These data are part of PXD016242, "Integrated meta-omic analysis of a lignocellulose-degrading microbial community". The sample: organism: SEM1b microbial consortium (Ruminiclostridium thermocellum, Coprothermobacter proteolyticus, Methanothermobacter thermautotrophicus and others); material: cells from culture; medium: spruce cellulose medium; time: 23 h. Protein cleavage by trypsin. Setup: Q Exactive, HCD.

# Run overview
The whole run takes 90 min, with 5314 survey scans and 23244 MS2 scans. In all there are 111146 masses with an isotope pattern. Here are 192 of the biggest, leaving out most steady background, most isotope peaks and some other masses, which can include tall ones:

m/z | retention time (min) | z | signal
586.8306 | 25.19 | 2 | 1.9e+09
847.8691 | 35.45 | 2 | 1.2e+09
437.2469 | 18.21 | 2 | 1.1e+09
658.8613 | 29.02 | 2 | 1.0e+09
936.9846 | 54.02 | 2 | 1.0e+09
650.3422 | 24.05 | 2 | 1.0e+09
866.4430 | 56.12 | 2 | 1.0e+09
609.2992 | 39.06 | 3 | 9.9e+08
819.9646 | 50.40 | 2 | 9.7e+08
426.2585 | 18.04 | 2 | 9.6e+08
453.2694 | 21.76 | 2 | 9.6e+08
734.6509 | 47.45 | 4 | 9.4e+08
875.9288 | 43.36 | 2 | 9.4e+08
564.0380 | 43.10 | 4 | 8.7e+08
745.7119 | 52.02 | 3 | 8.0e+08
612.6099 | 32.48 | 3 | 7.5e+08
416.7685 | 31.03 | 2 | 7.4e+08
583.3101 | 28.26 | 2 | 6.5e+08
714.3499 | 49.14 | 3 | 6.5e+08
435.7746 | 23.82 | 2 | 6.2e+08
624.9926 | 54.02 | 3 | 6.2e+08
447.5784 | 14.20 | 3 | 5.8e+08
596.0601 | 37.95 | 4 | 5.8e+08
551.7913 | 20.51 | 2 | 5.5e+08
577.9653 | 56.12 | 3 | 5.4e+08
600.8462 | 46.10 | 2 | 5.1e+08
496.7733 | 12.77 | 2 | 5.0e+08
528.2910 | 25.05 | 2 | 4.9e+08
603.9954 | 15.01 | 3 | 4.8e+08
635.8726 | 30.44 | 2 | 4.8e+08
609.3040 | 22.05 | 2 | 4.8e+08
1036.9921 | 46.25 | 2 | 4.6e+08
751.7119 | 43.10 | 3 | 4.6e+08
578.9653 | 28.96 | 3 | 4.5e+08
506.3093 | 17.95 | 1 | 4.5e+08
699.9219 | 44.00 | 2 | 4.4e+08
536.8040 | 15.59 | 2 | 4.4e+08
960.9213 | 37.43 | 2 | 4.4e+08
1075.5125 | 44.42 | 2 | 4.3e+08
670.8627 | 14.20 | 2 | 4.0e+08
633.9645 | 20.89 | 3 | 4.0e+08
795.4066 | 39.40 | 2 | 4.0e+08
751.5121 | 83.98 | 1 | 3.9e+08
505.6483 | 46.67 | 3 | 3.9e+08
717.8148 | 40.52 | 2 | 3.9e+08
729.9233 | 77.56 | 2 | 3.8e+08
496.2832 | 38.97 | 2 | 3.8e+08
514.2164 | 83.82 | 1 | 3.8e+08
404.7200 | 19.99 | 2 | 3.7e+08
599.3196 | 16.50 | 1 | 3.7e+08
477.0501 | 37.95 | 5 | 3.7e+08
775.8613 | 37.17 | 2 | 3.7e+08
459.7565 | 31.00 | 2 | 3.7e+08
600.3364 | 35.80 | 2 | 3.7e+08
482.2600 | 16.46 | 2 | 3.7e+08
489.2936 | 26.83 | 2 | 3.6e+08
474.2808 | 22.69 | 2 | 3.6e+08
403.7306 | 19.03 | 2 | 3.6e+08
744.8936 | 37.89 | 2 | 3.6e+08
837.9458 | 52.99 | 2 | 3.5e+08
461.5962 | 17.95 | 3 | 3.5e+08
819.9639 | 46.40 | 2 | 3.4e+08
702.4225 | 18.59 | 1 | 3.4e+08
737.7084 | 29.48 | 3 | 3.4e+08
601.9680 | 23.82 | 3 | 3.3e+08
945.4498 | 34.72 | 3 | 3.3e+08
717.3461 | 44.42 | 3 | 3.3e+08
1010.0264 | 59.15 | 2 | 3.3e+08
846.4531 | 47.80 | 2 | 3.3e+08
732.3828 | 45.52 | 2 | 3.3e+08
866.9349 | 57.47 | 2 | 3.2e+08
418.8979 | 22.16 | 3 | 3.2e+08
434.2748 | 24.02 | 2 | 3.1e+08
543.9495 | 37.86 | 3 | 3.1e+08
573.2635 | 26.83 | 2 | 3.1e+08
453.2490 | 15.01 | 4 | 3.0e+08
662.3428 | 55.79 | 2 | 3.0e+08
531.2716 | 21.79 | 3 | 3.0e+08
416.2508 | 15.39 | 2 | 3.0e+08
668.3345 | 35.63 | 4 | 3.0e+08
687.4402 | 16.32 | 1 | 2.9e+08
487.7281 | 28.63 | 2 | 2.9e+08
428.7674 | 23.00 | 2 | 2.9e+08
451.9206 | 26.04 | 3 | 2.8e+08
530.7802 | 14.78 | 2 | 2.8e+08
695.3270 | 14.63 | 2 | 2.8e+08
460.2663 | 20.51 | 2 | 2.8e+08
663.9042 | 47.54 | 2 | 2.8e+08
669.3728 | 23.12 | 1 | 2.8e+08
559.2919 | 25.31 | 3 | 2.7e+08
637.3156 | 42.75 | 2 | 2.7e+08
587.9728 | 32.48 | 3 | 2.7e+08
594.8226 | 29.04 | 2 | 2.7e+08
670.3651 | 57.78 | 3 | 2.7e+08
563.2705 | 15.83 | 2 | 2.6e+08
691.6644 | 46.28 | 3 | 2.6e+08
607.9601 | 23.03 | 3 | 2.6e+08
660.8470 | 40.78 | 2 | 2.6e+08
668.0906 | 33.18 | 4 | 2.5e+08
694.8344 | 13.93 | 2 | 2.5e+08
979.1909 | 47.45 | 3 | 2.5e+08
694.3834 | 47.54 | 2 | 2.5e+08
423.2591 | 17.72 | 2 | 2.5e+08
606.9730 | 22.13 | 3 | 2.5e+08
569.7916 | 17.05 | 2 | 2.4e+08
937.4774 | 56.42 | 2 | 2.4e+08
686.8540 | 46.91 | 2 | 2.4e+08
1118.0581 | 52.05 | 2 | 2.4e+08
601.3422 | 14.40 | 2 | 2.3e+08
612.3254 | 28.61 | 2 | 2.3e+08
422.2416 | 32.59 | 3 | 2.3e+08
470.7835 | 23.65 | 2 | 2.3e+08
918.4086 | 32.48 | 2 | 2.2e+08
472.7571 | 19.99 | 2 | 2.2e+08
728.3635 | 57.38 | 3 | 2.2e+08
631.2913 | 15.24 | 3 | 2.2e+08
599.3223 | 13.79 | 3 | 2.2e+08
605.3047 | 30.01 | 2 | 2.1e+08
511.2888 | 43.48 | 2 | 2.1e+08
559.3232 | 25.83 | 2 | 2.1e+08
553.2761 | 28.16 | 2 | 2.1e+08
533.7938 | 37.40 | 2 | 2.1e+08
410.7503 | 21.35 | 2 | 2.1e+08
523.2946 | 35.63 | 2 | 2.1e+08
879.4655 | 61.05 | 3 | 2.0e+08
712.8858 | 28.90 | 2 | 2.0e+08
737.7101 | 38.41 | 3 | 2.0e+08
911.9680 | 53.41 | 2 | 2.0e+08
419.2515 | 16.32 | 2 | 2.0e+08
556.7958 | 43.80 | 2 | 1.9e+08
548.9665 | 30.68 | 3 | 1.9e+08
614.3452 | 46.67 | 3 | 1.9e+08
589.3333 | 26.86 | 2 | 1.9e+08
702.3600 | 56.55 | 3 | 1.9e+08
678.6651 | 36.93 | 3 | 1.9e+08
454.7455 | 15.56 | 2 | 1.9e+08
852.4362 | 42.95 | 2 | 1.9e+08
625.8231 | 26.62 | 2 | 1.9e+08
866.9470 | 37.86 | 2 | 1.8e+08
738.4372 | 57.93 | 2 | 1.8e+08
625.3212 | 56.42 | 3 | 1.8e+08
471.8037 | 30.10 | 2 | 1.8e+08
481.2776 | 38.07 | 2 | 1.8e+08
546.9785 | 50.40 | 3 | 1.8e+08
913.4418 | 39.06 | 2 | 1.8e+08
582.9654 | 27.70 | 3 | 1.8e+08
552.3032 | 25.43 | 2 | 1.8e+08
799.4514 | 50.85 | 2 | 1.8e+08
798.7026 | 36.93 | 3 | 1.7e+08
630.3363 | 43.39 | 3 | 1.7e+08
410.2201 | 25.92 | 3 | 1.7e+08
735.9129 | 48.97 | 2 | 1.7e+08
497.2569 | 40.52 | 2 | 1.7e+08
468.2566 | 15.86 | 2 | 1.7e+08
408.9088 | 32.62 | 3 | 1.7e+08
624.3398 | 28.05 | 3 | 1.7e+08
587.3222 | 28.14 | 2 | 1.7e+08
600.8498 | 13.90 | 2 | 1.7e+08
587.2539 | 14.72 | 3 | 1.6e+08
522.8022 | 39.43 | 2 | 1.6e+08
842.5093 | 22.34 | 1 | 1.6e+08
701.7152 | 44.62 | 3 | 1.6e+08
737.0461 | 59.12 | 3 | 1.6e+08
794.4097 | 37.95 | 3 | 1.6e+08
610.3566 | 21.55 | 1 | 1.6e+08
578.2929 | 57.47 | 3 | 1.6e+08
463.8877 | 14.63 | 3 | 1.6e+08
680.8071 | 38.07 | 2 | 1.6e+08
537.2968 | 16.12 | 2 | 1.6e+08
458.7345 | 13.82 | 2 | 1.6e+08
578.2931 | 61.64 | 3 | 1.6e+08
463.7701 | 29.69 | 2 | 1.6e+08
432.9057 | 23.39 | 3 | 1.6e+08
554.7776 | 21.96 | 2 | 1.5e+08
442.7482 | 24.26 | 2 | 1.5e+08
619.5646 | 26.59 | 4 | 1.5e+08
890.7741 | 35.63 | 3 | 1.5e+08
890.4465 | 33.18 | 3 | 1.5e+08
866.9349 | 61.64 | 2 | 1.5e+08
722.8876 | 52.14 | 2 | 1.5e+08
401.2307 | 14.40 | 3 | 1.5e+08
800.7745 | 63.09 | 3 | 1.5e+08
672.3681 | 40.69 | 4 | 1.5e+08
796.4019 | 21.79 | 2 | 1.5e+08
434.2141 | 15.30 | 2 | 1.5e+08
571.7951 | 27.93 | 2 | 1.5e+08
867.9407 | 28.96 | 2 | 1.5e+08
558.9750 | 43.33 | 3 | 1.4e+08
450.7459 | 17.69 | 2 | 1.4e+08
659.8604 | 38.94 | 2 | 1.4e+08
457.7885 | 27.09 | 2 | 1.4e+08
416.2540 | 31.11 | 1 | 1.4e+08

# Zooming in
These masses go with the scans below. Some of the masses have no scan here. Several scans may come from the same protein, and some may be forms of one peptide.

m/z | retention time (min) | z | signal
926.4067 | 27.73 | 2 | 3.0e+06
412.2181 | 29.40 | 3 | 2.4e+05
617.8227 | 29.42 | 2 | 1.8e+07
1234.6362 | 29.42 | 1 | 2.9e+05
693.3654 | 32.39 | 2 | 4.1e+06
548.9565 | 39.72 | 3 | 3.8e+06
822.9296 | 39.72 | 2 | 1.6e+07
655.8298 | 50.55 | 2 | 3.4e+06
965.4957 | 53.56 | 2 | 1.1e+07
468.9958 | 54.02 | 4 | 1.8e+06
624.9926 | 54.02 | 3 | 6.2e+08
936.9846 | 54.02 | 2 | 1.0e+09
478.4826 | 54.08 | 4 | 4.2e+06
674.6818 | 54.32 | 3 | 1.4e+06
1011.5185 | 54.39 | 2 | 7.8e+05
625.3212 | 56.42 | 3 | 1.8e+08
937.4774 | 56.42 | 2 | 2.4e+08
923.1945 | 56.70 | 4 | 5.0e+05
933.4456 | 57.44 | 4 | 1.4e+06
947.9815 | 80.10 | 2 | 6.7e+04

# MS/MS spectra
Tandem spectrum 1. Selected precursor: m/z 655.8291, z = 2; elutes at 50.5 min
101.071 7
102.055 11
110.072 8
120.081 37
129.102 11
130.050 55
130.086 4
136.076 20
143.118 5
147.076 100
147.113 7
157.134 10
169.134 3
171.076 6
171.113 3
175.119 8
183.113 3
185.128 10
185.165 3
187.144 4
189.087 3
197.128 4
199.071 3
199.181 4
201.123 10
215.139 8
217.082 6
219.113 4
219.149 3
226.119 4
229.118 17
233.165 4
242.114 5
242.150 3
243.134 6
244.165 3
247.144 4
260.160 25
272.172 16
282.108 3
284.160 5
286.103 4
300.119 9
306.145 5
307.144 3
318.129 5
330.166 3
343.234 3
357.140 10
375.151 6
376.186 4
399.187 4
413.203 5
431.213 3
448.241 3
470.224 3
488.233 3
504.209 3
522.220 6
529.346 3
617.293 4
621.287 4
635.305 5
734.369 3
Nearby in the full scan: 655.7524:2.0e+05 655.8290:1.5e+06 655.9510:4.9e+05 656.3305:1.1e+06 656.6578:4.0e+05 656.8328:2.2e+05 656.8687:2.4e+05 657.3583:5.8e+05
Assignment: IDTSAFVESTLQ 99%
Source protein: Extracellular solute-binding protein family 1 (Cthe_1020, A3DE73, Acetivibrio thermocellus)
Annotation: 147.076 y_1; 260.160 y_2; 448.241 y_4; 229.118 b_2; 330.166 b_3; 488.233 b_5; 635.305 b_6; 734.369 b_7; 130.050 y_1-NH3; 242.150 y_2-H2O; 243.134 y_2-NH3; 431.213 y_4-NH3; 399.187 b_4-H2O; 470.224 b_5-H2O; 617.293 b_6-H2O; 201.123 a_2; 171.076 int TS-H2O; 187.144 int TL-CO; 189.087 int TS; 197.128 int TL-H2O; 199.071 int DT-H2O; 215.139 int TL; 217.082 int DT; 219.113 int AF; 219.149 int FV-CO; 247.144 int FV; 300.119 int EST-H2O; 306.145 int SAF; 318.129 int EST; 375.151 int DTSA; 376.186 int FVE; 101.071 imm(Q); 102.055 imm(E); 120.081 imm(F)

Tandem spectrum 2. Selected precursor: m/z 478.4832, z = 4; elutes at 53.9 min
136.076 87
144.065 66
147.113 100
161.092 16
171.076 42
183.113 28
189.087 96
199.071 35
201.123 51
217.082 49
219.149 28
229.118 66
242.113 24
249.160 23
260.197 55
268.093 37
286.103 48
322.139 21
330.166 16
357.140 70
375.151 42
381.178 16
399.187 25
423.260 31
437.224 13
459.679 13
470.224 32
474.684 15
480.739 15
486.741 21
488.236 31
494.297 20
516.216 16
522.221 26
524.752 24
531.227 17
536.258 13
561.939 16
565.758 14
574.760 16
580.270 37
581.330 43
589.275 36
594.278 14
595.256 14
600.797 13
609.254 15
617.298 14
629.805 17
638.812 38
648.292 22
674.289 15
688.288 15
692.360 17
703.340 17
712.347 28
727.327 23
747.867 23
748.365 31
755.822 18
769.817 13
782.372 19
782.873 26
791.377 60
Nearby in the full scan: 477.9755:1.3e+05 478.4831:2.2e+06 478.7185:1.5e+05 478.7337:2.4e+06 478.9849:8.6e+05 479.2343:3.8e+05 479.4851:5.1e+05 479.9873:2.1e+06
Against scan 1, the neutral mass is about 600.26 Da heavier. The peaks in common include that scan's b_2, b_3 and b_5.
Assignment: IDTSAFVESTLQSAYIK + a calcium ion in place of two protons (+37.947 Da) (site open) 90%
Source protein: Extracellular solute-binding protein family 1 (Cthe_1020, A3DE73, Acetivibrio thermocellus)
Annotation: 147.113 y_1; 260.197 y_2; 423.260 y_3; 494.297 y_4; 581.330 y_5; 589.275 y_10^2; 638.812 y_11^2; 712.347 y_12^2; 747.867 y_13^2; 791.377 y_14^2; 229.118 b_2; 330.166 b_3; 488.236 b_5; 692.360 y_6-NH3; 580.270 y_10-H2O^2; 629.805 y_11-H2O^2; 703.340 y_12-H2O^2; 782.372 y_14-H2O^2; 399.187 b_4-H2O; 470.224 b_5-H2O; 617.298 b_6-H2O; 201.123 a_2; 161.092 int TS-CO; 171.076 int TS-H2O; 189.087 int TS; 199.071 int DT-H2O; 217.082 int DT; 322.139 int SAY; 375.151 int DTSA; 136.076 imm(Y); 748.365 y_13^2+i; 782.873 y_14-H2O^2+i

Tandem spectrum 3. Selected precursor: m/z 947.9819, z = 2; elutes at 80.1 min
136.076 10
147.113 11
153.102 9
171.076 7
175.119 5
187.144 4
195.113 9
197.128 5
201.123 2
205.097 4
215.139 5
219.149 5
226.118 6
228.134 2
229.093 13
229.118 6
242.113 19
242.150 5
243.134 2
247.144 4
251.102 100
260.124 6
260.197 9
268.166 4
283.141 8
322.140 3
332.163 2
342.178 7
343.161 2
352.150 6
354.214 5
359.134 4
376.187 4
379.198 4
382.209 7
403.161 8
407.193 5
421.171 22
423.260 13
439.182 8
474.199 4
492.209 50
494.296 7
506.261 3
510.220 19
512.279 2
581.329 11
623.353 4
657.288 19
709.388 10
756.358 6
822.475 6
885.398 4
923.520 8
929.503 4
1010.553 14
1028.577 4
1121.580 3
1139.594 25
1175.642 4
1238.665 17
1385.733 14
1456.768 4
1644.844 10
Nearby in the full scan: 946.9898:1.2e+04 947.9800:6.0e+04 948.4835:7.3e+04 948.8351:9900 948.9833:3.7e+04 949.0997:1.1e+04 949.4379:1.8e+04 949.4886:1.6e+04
Compared with scan 2, this peptide measures about 15.95 Da lighter. The peaks in common include scan 2's y_1, y_2, y_3, y_4 and y_5.
Assignment: IDTSAFVESTLQSAYIK plus a sodium ion in place of a proton (+21.982 Da), site not determined 90%
Source protein: Extracellular solute-binding protein family 1 (Cthe_1020, A3DE73, Acetivibrio thermocellus)
Annotation: 147.113 y_1; 260.197 y_2; 423.260 y_3; 494.296 y_4; 581.329 y_5; 709.388 y_6; 822.475 y_7; 923.520 y_8; 1010.553 y_9; 1139.594 y_10; 1238.665 y_11; 1385.733 y_12; 1456.768 y_13; 1644.844 y_15; 251.102 b_2; 352.150 b_3; 439.182 b_4; 510.220 b_5; 657.288 b_6; 756.358 b_7; 885.398 b_8; 1121.580 y_10-H2O; 421.171 b_4-H2O; 492.209 b_5-H2O; 187.144 int TL-CO; 197.128 int TL-H2O; 201.123 int VE-CO; 215.139 int TL; 219.149 int FV-CO; 229.118 int VE; 242.113 int TSA-H2O; 242.150 int LQ; 247.144 int FV; 260.124 int TSA; 322.140 int SAY; 376.187 int FVE; 407.193 int TSAF; 136.076 imm(Y)

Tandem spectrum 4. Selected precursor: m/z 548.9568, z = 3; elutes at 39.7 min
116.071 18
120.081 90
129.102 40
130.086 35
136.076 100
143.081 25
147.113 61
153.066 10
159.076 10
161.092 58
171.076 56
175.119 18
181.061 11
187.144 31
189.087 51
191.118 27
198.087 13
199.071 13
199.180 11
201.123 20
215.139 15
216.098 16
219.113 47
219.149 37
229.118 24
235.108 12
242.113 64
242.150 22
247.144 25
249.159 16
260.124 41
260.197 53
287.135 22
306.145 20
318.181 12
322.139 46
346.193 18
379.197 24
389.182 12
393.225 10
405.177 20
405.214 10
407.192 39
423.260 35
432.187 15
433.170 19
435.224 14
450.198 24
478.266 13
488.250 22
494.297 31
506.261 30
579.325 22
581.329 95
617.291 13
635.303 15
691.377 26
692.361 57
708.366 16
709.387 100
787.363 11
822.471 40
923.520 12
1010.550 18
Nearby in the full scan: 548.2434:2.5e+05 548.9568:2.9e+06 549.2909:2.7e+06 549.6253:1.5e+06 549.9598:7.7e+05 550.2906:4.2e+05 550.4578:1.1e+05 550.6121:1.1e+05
Against scan 3, the neutral mass is about 250.10 Da lighter. Recurring here: that scan's y_2, y_3, y_4, y_5, y_6, y_7, y_8 and y_9. Moved by the same mass: that scan's b_4 to 189.087 (b_2 here), b_5 to 260.124 (b_3 here), b_6 to 407.192 (b_4 here), b_7 to 506.261 (b_5 here), b_8 to 635.303 (b_6 here).
Assignment: TSAFVESTLQSAYIK 99%
Source protein: Extracellular solute-binding protein family 1 (Cthe_1020, A3DE73, Acetivibrio thermocellus)
Annotation: 147.113 y_1; 260.197 y_2; 423.260 y_3; 494.297 y_4; 581.329 y_5; 709.387 y_6; 822.471 y_7; 923.520 y_8; 1010.550 y_9; 189.087 b_2; 260.124 b_3; 407.192 b_4; 506.261 b_5; 635.303 b_6; 129.102 y_1-H2O; 130.086 y_1-NH3; 691.377 y_6-H2O; 692.361 y_6-NH3; 346.193 y_6-H2O^2; 171.076 b_2-H2O; 242.113 b_3-H2O; 389.182 b_4-H2O; 488.250 b_5-H2O; 617.291 b_6-H2O; 161.092 a_2; 379.197 a_4; 478.266 a_5; 159.076 int SA; 187.144 int TL-CO; 191.118 int AF-CO; 198.087 int QS-H2O; 201.123 int VE-CO; 215.139 int TL; 216.098 int QS; 219.113 int AF; 219.149 int FV-CO; 229.118 int VE; 235.108 int AY; 242.150 int LQ; 247.144 int FV; 287.135 int QSA; 306.145 int SAF; 318.181 int AFV; 322.139 int SAY; 405.214 int SAFV; 435.224 int SAYI; 450.198 int QSAY; 120.081 imm(F); 136.076 imm(Y)

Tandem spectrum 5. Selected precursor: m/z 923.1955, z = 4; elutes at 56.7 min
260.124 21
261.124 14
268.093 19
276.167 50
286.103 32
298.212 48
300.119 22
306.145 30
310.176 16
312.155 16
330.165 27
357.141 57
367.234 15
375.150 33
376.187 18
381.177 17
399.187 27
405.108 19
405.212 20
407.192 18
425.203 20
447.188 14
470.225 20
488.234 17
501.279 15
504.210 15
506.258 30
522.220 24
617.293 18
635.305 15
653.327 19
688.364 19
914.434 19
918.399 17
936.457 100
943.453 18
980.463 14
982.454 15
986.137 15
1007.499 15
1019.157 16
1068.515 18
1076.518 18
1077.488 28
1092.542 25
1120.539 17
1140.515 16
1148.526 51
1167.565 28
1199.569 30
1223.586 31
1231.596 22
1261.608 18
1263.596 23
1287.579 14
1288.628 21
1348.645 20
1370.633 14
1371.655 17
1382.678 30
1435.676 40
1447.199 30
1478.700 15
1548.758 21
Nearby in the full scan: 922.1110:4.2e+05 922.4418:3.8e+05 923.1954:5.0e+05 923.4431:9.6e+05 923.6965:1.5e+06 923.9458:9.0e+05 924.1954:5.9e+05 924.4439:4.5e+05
Against scan 1, this peptide measures about 2379.11 Da heavier. Recurring here: scan 1's b_3, b_5 and b_6.
Assignment: IDTSAFVESTLQSAYIKGTDKM(+15.99)FGM(+15.99)PWFTETR 99%
Source protein: Extracellular solute-binding protein family 1 (Cthe_1020, A3DE73, Acetivibrio thermocellus)
Annotation: 276.167 y_2; 405.212 y_3; 506.258 y_4; 653.327 y_5; 936.457 y_7; 1140.515 y_9; 1287.579 y_10; 918.399 y_15^2; 982.454 y_16^2; 1120.539 y_18^2; 1199.569 y_20^2; 1263.596 y_21^2; 1478.700 y_25^2; 986.137 y_25^3; 1019.157 y_26^3; 330.165 b_3; 488.234 b_5; 635.305 b_6; 1076.518 y_9-CH4SO; 1223.586 y_10-CH4SO; 1167.565 y_20-CH4SO^2; 1231.596 y_21-CH4SO^2; 312.155 b_3-H2O; 399.187 b_4-H2O; 470.225 b_5-H2O; 617.293 b_6-H2O; 260.124 int TSA; 306.145 int SAF; 375.150 int DTSA; 376.187 int FVE; 407.192 int TSAF
Another precursor seems to contribute: IAILSSIAYNEFVDYK, charge 2, m/z 923.49; its peaks: 298.212 b_3; 310.176 y_2; 425.203 y_3; 1077.488 y_8; 1148.526 y_9; 1261.608 y_10; 1348.645 y_11; 1435.676 y_12; 1548.758 y_13

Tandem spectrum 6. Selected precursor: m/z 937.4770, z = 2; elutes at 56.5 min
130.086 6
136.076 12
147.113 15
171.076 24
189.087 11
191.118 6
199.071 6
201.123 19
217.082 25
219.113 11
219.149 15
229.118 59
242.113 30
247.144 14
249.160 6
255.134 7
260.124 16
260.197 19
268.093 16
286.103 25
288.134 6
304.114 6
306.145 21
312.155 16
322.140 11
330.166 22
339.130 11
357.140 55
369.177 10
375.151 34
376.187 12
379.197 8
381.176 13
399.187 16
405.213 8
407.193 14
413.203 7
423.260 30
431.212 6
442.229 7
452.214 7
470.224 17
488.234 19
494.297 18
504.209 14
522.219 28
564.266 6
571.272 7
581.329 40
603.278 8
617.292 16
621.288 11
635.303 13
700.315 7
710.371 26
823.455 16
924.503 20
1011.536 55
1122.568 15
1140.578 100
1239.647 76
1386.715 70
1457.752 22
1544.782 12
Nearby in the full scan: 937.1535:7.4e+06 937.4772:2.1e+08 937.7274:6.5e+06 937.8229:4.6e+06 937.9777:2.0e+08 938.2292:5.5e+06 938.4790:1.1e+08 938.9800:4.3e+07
Compared with scan 3, the neutral mass is about 21.01 Da lighter. The peaks in common include scan 3's y_1, y_2, y_3, y_4 and y_5.
Assignment: IDTSAFVESTLQ(+0.98)SAYIK 99%
Source protein: Extracellular solute-binding protein family 1 (Cthe_1020, A3DE73, Acetivibrio thermocellus)
Annotation: 147.113 y_1; 260.197 y_2; 423.260 y_3; 494.297 y_4; 581.329 y_5; 710.371 y_6; 823.455 y_7; 924.503 y_8; 1011.536 y_9; 1140.578 y_10; 1239.647 y_11; 1386.715 y_12; 1457.752 y_13; 1544.782 y_14; 229.118 b_2; 330.166 b_3; 488.234 b_5; 635.303 b_6; 130.086 y_1-NH3; 1122.568 y_10-H2O; 312.155 b_3-H2O; 399.187 b_4-H2O; 470.224 b_5-H2O; 617.292 b_6-H2O; 201.123 a_2; 171.076 int TS-H2O; 189.087 int TS; 191.118 int AF-CO; 199.071 int DT-H2O; 217.082 int DT; 219.113 int AF; 219.149 int FV-CO; 242.113 int TSA-H2O; 247.144 int FV; 260.124 int TSA; 286.103 int DTS-H2O; 288.134 int SAF-H2O; 304.114 int DTS; 306.145 int SAF; 322.140 int SAY; 375.151 int DTSA; 376.187 int FVE; 405.213 int SAFV; 407.193 int TSAF; 431.212 int ESTL; 136.076 imm(Y)

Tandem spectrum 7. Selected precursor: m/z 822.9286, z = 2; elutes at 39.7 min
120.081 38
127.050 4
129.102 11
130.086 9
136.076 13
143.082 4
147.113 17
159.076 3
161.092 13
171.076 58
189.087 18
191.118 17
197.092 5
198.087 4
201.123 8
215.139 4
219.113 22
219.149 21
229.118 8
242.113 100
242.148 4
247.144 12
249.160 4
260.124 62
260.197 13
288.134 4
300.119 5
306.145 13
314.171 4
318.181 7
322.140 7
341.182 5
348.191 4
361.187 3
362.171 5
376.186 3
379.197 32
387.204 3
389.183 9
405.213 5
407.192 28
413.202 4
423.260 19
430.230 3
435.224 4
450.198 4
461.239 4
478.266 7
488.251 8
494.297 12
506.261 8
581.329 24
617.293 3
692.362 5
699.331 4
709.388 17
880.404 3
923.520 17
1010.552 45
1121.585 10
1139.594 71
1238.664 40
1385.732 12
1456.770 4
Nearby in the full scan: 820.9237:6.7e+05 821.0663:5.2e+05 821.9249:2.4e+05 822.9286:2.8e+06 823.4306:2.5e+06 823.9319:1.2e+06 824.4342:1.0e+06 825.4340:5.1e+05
The same neutral mass as scan 4, in a different charge state and at about the same time. Shared peaks include scan 4's y_1, y_2, y_3, y_4, y_5, y_6, y_8 and y_9.
Assignment: TSAFVESTLQSAYIK 99%
Source protein: Extracellular solute-binding protein family 1 (Cthe_1020, A3DE73, Acetivibrio thermocellus)
Annotation: 147.113 y_1; 260.197 y_2; 423.260 y_3; 494.297 y_4; 581.329 y_5; 709.388 y_6; 923.520 y_8; 1010.552 y_9; 1139.594 y_10; 1238.664 y_11; 1385.732 y_12; 1456.770 y_13; 189.087 b_2; 260.124 b_3; 407.192 b_4; 506.261 b_5; 129.102 y_1-H2O; 130.086 y_1-NH3; 692.362 y_6-NH3; 1121.585 y_10-H2O; 171.076 b_2-H2O; 242.113 b_3-H2O; 389.183 b_4-H2O; 488.251 b_5-H2O; 617.293 b_6-H2O; 161.092 a_2; 379.197 a_4; 478.266 a_5; 159.076 int SA; 191.118 int AF-CO; 201.123 int VE-CO; 215.139 int TL; 219.113 int AF; 219.149 int FV-CO; 229.118 int VE; 242.148 int LQ; 247.144 int FV; 288.134 int SAF-H2O; 306.145 int SAF; 318.181 int AFV; 322.140 int SAY; 348.191 int AYI; 376.186 int FVE; 405.213 int SAFV; 430.230 int STLQ; 435.224 int SAYI; 450.198 int QSAY; 120.081 imm(F); 136.076 imm(Y)

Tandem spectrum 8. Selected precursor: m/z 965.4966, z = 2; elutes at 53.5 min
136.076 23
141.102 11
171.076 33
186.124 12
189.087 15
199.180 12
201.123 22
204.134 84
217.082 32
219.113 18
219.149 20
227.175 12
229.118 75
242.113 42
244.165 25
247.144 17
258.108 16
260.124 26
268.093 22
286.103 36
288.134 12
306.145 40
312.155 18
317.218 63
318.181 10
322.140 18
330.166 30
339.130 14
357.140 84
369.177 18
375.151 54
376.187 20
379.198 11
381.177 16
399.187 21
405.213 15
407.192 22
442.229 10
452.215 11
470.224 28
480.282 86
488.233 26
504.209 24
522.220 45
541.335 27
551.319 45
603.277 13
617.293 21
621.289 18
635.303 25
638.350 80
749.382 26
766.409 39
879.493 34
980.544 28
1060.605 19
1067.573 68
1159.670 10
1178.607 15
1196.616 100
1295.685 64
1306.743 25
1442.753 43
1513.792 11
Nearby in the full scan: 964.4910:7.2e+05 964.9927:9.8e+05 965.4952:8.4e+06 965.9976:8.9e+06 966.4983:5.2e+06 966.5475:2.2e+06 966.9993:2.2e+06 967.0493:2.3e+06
Assignment: no reliable match

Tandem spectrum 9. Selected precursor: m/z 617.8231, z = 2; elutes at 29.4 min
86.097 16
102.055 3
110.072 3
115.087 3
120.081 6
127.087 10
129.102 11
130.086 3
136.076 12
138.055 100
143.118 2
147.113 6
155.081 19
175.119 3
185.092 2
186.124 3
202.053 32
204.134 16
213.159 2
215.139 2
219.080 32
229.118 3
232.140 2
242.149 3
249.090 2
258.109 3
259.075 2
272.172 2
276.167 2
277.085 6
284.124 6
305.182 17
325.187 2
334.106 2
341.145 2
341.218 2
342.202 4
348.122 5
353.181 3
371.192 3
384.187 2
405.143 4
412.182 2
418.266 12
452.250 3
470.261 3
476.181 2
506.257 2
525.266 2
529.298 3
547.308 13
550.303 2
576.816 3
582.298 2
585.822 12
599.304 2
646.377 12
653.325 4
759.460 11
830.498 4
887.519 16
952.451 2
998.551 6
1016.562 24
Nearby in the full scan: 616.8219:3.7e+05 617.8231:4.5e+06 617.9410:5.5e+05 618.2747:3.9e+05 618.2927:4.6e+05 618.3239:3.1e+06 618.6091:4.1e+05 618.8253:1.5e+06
Assignment: AM(+15.99)EGALVELTGK 99%
Source protein: Extracellular solute-binding protein family 1 (Cthe_1020, A3DE73, Acetivibrio thermocellus)
Annotation: 147.113 y_1; 204.134 y_2; 305.182 y_3; 418.266 y_4; 547.308 y_5; 646.377 y_6; 759.460 y_7; 830.498 y_8; 887.519 y_9; 1016.562 y_10; 582.298 y_11^2; 219.080 b_2; 348.122 b_3; 405.143 b_4; 476.181 b_5; 129.102 y_1-H2O; 130.086 y_1-NH3; 186.124 y_2-H2O; 529.298 y_5-H2O; 998.551 y_10-H2O; 550.303 y_11-CH4SO^2; 155.081 b_2-CH4SO; 284.124 b_3-CH4SO; 341.145 b_4-CH4SO; 412.182 b_5-CH4SO; 525.266 b_6-CH4SO; 585.822 prec-CH4SO^2; 213.159 int LV; 215.139 int LT; 229.118 int VE; 242.149 int GAL; 249.090 int M(+15.99)E-CO; 258.109 int EGA; 259.075 int M(+15.99)E-H2O; 277.085 int M(+15.99)E; 334.106 int M(+15.99)EG; 341.218 int GALV; 342.202 int LVE; 371.192 int EGAL; 86.097 imm(L/I); 102.055 imm(E)

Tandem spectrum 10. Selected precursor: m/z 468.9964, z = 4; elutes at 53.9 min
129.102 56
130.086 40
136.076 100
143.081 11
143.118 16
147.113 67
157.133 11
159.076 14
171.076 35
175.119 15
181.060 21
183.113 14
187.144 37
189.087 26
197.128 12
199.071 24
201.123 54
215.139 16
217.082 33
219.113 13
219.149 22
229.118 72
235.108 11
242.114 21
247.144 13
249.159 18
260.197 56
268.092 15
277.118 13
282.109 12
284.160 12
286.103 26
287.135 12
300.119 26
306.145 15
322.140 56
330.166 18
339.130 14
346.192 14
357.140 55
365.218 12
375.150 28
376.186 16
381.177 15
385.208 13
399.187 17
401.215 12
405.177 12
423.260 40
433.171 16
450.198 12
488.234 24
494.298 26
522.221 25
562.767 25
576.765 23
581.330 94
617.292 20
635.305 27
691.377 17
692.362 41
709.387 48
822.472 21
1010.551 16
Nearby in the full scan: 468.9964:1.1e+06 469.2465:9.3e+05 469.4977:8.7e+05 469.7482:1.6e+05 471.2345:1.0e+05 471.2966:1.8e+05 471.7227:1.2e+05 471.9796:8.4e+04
Relative to scan 6, the neutral mass is about 0.98 Da lighter. Shared peaks include scan 6's b_3, b_5, b_6, y_1, y_2, y_3, y_4 and y_5. Shifted by that mass: that scan's y_6 to 709.387, y_7 to 822.472, y_9 to 1010.551.
Assignment: IDTSAFVESTLQSAYIK 99%
Source protein: Extracellular solute-binding protein family 1 (Cthe_1020, A3DE73, Acetivibrio thermocellus)
Annotation: 147.113 y_1; 260.197 y_2; 423.260 y_3; 494.298 y_4; 581.330 y_5; 709.387 y_6; 822.472 y_7; 1010.551 y_9; 229.118 b_2; 330.166 b_3; 488.234 b_5; 635.305 b_6; 129.102 y_1-H2O; 130.086 y_1-NH3; 691.377 y_6-H2O; 692.362 y_6-NH3; 346.192 y_6-H2O^2; 399.187 b_4-H2O; 617.292 b_6-H2O; 201.123 a_2; 159.076 int SA; 171.076 int TS-H2O; 187.144 int TL-CO; 189.087 int TS; 197.128 int TL-H2O; 199.071 int DT-H2O; 215.139 int TL; 217.082 int DT; 219.113 int AF; 219.149 int FV-CO; 235.108 int AY; 247.144 int FV; 287.135 int QSA; 306.145 int SAF; 322.140 int SAY; 375.150 int DTSA; 376.186 int FVE; 450.198 int QSAY; 136.076 imm(Y)

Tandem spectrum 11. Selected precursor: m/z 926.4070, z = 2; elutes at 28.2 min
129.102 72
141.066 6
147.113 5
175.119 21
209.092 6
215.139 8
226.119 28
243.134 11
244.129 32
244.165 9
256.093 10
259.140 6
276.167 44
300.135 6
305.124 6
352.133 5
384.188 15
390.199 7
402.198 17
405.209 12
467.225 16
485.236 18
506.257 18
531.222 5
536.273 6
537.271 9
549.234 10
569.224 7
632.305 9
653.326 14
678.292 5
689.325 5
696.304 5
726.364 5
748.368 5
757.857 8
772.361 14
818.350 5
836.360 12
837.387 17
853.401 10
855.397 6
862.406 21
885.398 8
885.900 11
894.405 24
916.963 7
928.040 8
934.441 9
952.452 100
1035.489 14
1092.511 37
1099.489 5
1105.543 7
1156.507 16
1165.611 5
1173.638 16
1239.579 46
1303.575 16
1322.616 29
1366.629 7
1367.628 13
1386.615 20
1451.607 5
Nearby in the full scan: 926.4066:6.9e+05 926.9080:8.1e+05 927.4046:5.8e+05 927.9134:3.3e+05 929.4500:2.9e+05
Compared with scan 5, the neutral mass is about 1837.95 Da lighter. Recurring here: scan 5's y_2, y_3, y_4 and y_5.
Assignment: GTDKM(+15.99)FGM(+31.99)PWFTETR 55% or GTDKM(+15.99)FGMPW(+31.99)FTETR 30%
Source protein: Extracellular solute-binding protein family 1 (Cthe_1020, A3DE73, Acetivibrio thermocellus)
Annotation for the first candidate: 175.119 y_1; 276.167 y_2; 405.209 y_3; 506.257 y_4; 653.326 y_5; 1099.489 y_8; 1156.507 y_9; 1303.575 y_10; 402.198 b_4; 549.234 b_5; 696.304 b_6; 259.140 y_2-NH3; 1386.615 y_11-CH4SO; 141.066 b_2-H2O; 256.093 b_3-H2O; 384.188 b_4-H2O; 485.236 b_5-CH4SO; 531.222 b_5-H2O; 632.305 b_6-CH4SO; 678.292 b_6-H2O; 689.325 b_7-CH4SO; 894.405 prec-CH4SO^2; 352.133 int M(+15.99)FG

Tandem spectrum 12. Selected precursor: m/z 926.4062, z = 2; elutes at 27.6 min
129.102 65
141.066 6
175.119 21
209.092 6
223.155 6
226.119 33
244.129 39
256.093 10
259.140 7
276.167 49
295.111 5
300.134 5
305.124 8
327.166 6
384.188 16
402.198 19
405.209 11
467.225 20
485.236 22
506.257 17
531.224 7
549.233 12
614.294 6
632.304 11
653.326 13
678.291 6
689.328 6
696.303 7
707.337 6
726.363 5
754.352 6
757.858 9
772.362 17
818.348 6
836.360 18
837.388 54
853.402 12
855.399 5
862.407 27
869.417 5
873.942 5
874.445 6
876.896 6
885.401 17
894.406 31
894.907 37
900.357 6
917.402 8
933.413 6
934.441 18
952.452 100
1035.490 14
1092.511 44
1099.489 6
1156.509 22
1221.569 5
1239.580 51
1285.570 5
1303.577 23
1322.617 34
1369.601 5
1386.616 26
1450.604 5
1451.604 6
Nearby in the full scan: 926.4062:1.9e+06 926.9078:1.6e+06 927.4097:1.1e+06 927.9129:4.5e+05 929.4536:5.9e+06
Relative to scan 5, this peptide measures about 1837.96 Da lighter. The peaks in common include that scan's y_2, y_3, y_4 and y_5.
Assignment: GTDKM(+15.99)FGM(+31.99)PWFTETR 65% or GTDKM(+15.99)FGMPW(+31.99)FTETR 25%
Source protein: Extracellular solute-binding protein family 1 (Cthe_1020, A3DE73, Acetivibrio thermocellus)
Annotation for the first candidate: 175.119 y_1; 276.167 y_2; 405.209 y_3; 506.257 y_4; 653.326 y_5; 1099.489 y_8; 1156.509 y_9; 1303.577 y_10; 1450.604 y_11; 402.198 b_4; 549.233 b_5; 696.303 b_6; 259.140 y_2-NH3; 1285.570 y_10-H2O; 1386.616 y_11-CH4SO; 141.066 b_2-H2O; 256.093 b_3-H2O; 384.188 b_4-H2O; 485.236 b_5-CH4SO; 531.224 b_5-H2O; 632.304 b_6-CH4SO; 678.291 b_6-H2O; 689.328 b_7-CH4SO; 894.406 prec-CH4SO^2; 917.402 prec-H2O^2; 894.907 prec-CH4SO^2+i; 1451.604 y_11+i

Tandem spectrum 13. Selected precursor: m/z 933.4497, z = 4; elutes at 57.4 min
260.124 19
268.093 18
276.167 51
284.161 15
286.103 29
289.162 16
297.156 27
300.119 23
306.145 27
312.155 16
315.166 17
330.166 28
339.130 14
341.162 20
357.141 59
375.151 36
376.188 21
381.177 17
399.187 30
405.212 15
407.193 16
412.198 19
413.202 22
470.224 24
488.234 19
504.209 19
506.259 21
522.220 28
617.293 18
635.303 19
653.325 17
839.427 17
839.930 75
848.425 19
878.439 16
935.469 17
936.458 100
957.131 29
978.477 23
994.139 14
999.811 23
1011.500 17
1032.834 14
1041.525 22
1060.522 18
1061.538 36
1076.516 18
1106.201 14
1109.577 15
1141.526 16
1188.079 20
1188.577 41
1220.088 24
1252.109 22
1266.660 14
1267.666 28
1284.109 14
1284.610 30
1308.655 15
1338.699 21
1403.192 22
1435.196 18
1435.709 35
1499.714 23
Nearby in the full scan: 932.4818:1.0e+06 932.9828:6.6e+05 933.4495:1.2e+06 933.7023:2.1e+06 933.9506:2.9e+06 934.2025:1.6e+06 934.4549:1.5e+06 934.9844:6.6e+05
Assignment: IDTSAFVESTLQSAYIK(+57.02)GTDKM(+15.99)FGMPWFTETR 10% or IDTSAFVESTLQSAYIKGTDK(+57.02)MFGM(+15.99)PWFTETR 10% or IDTSAFVESTLQSAYIK(+57.02)GTDKMFGM(+15.99)PWFTETR 10% or other 70%
Source protein: Extracellular solute-binding protein family 1 (Cthe_1020, A3DE73, Acetivibrio thermocellus), if the peptide is right
Annotation for the first candidate: 276.167 y_2; 405.212 y_3; 506.259 y_4; 653.325 y_5; 936.458 y_7; 1220.088 y_20^2; 1284.109 y_21^2; 999.811 y_25^3; 1032.834 y_26^3; 330.166 b_3; 488.234 b_5; 635.303 b_6; 1188.079 y_20-CH4SO^2; 1252.109 y_21-CH4SO^2; 312.155 b_3-H2O; 399.187 b_4-H2O; 470.224 b_5-H2O; 617.293 b_6-H2O; 260.124 int TSA; 306.145 int SAF; 375.151 int DTSA; 376.188 int FVE; 407.193 int TSAF; 1188.577 y_20-CH4SO^2+i; 1284.610 y_21^2+i

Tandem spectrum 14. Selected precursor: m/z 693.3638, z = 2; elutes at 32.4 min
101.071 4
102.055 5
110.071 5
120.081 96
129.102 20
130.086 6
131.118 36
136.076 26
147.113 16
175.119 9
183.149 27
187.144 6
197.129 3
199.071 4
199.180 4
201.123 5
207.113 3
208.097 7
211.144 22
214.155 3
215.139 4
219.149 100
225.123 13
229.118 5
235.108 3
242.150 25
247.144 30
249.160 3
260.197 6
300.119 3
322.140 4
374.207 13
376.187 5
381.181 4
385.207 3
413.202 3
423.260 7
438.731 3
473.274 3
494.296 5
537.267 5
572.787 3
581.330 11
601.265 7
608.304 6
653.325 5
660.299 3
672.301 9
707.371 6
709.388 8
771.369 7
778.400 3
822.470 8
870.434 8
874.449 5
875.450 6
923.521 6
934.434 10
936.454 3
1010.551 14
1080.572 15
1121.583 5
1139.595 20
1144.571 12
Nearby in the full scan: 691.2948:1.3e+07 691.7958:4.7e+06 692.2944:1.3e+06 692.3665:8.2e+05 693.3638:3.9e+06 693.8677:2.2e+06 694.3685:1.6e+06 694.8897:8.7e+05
Against scan 7, this peptide measures about 259.13 Da lighter. Shared peaks include that scan's y_2, y_3, y_4, y_5, y_6, y_8, y_9 and y_10.
Assignment: FVESTLQSAYIK 90%
Source protein: Extracellular solute-binding protein family 1 (Cthe_1020, A3DE73, Acetivibrio thermocellus)
Annotation: 147.113 y_1; 260.197 y_2; 423.260 y_3; 494.296 y_4; 581.330 y_5; 709.388 y_6; 822.470 y_7; 923.521 y_8; 1010.551 y_9; 1139.595 y_10; 247.144 b_2; 376.187 b_3; 129.102 y_1-H2O; 130.086 y_1-NH3; 1121.583 y_10-H2O; 219.149 a_2; 187.144 int TL-CO; 197.129 int TL-H2O; 201.123 int VE-CO; 207.113 int AY-CO; 214.155 int LQ-CO; 215.139 int TL; 229.118 int VE; 235.108 int AY; 242.150 int LQ; 322.140 int SAY; 101.071 imm(Q); 102.055 imm(E); 120.081 imm(F); 136.076 imm(Y)

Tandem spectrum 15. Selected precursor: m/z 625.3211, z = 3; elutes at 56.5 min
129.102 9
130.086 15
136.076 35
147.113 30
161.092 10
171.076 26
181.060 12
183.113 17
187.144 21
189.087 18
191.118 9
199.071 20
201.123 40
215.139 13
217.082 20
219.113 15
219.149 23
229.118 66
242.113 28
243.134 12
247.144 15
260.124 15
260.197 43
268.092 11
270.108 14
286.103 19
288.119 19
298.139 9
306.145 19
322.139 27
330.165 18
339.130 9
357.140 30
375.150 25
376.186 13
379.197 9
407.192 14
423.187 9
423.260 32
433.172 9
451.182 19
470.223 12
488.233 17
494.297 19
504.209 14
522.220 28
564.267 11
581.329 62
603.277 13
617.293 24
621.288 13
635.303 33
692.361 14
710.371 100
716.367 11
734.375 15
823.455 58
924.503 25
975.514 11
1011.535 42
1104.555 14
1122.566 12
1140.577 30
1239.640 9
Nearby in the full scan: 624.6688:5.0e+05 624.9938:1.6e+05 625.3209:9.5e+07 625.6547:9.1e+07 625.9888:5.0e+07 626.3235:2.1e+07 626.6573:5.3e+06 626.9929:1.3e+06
Same neutral mass as scan 6, at another charge and at about the same time. Recurring here: scan 6's y_4, y_5, y_6, y_7, y_8, y_9, y_10 and y_11.
Assignment: IDTSAFVESTLQ(+0.98)SAYIK 99%
Source protein: Extracellular solute-binding protein family 1 (Cthe_1020, A3DE73, Acetivibrio thermocellus)
Annotation: 147.113 y_1; 260.197 y_2; 423.260 y_3; 494.297 y_4; 581.329 y_5; 710.371 y_6; 823.455 y_7; 924.503 y_8; 1011.535 y_9; 1140.577 y_10; 1239.640 y_11; 229.118 b_2; 330.165 b_3; 488.233 b_5; 635.303 b_6; 734.375 b_7; 129.102 y_1-H2O; 130.086 y_1-NH3; 692.361 y_6-H2O; 1122.566 y_10-H2O; 470.223 b_5-H2O; 617.293 b_6-H2O; 716.367 b_7-H2O; 201.123 a_2; 161.092 int TS-CO; 171.076 int TS-H2O; 187.144 int TL-CO; 189.087 int TS; 191.118 int AF-CO; 199.071 int DT-H2O; 215.139 int TL; 217.082 int DT; 219.113 int AF; 219.149 int FV-CO; 242.113 int TSA-H2O; 243.134 int LQ(+0.98); 247.144 int FV; 260.124 int TSA; 270.108 int Q(+0.98)SA-H2O; 288.119 int Q(+0.98)SA; 306.145 int SAF; 322.139 int SAY; 375.150 int DTSA; 376.186 int FVE; 407.192 int TSAF; 451.182 int Q(+0.98)SAY; 136.076 imm(Y)

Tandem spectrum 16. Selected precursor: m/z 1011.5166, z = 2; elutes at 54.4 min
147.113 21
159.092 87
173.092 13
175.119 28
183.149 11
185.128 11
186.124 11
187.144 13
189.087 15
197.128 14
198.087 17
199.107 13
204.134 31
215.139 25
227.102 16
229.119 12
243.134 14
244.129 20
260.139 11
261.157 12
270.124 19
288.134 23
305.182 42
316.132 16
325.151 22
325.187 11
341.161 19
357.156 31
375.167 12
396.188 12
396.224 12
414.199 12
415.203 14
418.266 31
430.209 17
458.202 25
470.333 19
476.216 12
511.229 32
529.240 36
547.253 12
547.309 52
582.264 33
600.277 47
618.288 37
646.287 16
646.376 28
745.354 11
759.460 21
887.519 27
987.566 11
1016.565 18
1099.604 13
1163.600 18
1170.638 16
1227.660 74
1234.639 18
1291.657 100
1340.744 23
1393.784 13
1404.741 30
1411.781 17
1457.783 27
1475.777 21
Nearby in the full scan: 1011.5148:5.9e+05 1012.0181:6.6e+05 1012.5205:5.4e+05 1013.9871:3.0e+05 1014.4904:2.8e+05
Relative to scan 9, the neutral mass is about 787.39 Da heavier. The peaks in common include scan 9's y_2, y_3, y_4, y_5, y_6, y_7, y_9 and y_10.
Assignment: STWTAAIGAM(+15.99)EGALVELTGK 99%
Source protein: Extracellular solute-binding protein family 1 (Cthe_1020, A3DE73, Acetivibrio thermocellus)
Annotation: 147.113 y_1; 204.134 y_2; 305.182 y_3; 418.266 y_4; 547.309 y_5; 646.376 y_6; 759.460 y_7; 887.519 y_9; 1016.565 y_10; 1163.600 y_11; 1234.639 y_12; 1291.657 y_13; 1404.741 y_14; 1475.777 y_15; 189.087 b_2; 375.167 b_3; 476.216 b_4; 547.253 b_5; 618.288 b_6; 186.124 y_2-H2O; 1099.604 y_11-CH4SO; 1170.638 y_12-CH4SO; 1227.660 y_13-CH4SO; 1340.744 y_14-CH4SO; 1411.781 y_15-CH4SO; 357.156 b_3-H2O; 458.202 b_4-H2O; 529.240 b_5-H2O; 600.277 b_6-H2O; 173.092 int TA; 185.128 int AI; 187.144 int LT-CO; 197.128 int LT-H2O; 215.139 int LT; 229.119 int VE; 243.134 int EL; 244.129 int TAA; 260.139 int TW-CO; 270.124 int TW-H2O; 288.134 int TW; 430.209 int WTAA; 159.092 imm(W)

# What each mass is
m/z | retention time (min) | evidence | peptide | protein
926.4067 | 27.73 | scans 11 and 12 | GTDKM(+15.99)FGM(+31.99)PWFTETR (site uncertain) | Extracellular solute-binding protein family 1 (A3DE73)
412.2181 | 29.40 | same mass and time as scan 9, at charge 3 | AM(+15.99)EGALVELTGK | Extracellular solute-binding protein family 1 (A3DE73)
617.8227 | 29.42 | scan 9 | AM(+15.99)EGALVELTGK | Extracellular solute-binding protein family 1 (A3DE73)
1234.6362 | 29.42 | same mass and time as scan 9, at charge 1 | AM(+15.99)EGALVELTGK | Extracellular solute-binding protein family 1 (A3DE73)
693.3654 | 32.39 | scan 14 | FVESTLQSAYIK | Extracellular solute-binding protein family 1 (A3DE73)
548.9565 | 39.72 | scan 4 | TSAFVESTLQSAYIK | Extracellular solute-binding protein family 1 (A3DE73)
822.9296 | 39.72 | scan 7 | TSAFVESTLQSAYIK | Extracellular solute-binding protein family 1 (A3DE73)
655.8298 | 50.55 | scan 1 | IDTSAFVESTLQ | Extracellular solute-binding protein family 1 (A3DE73)
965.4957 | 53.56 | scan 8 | unknown | -
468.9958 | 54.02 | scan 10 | IDTSAFVESTLQSAYIK | Extracellular solute-binding protein family 1 (A3DE73)
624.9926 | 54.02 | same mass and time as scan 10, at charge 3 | IDTSAFVESTLQSAYIK | Extracellular solute-binding protein family 1 (A3DE73)
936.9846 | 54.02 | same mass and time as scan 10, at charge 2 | IDTSAFVESTLQSAYIK | Extracellular solute-binding protein family 1 (A3DE73)
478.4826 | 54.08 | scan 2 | IDTSAFVESTLQSAYIK, carrying a calcium ion in place of two protons (+37.947 Da) at an undetermined site | Extracellular solute-binding protein family 1 (A3DE73)
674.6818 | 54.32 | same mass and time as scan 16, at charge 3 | STWTAAIGAM(+15.99)EGALVELTGK | Extracellular solute-binding protein family 1 (A3DE73)
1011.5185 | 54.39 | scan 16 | STWTAAIGAM(+15.99)EGALVELTGK | Extracellular solute-binding protein family 1 (A3DE73)
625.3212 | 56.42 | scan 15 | IDTSAFVESTLQ(+0.98)SAYIK | Extracellular solute-binding protein family 1 (A3DE73)
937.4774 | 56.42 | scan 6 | IDTSAFVESTLQ(+0.98)SAYIK | Extracellular solute-binding protein family 1 (A3DE73)
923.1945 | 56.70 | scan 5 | IDTSAFVESTLQSAYIKGTDKM(+15.99)FGM(+15.99)PWFTETR | Extracellular solute-binding protein family 1 (A3DE73)
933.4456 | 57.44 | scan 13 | IDTSAFVESTLQSAYIK(+57.02)GTDKM(+15.99)FGMPWFTETR (only a guess) | Extracellular solute-binding protein family 1 (A3DE73), if the peptide is right
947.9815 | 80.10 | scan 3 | IDTSAFVESTLQSAYIK plus a sodium ion in place of a proton (+21.982 Da), site not determined | Extracellular solute-binding protein family 1 (A3DE73)

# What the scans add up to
- Scans 1, 2, 3, 4, 5, 6, 7, 9, 10, 11, 12, 14, 15 and 16: 8 peptides of Extracellular solute-binding protein family 1 (Cthe_1020, A3DE73, Acetivibrio thermocellus). These scans cover residues 114-165 of its 459 residues. Scan 13 may belong here too.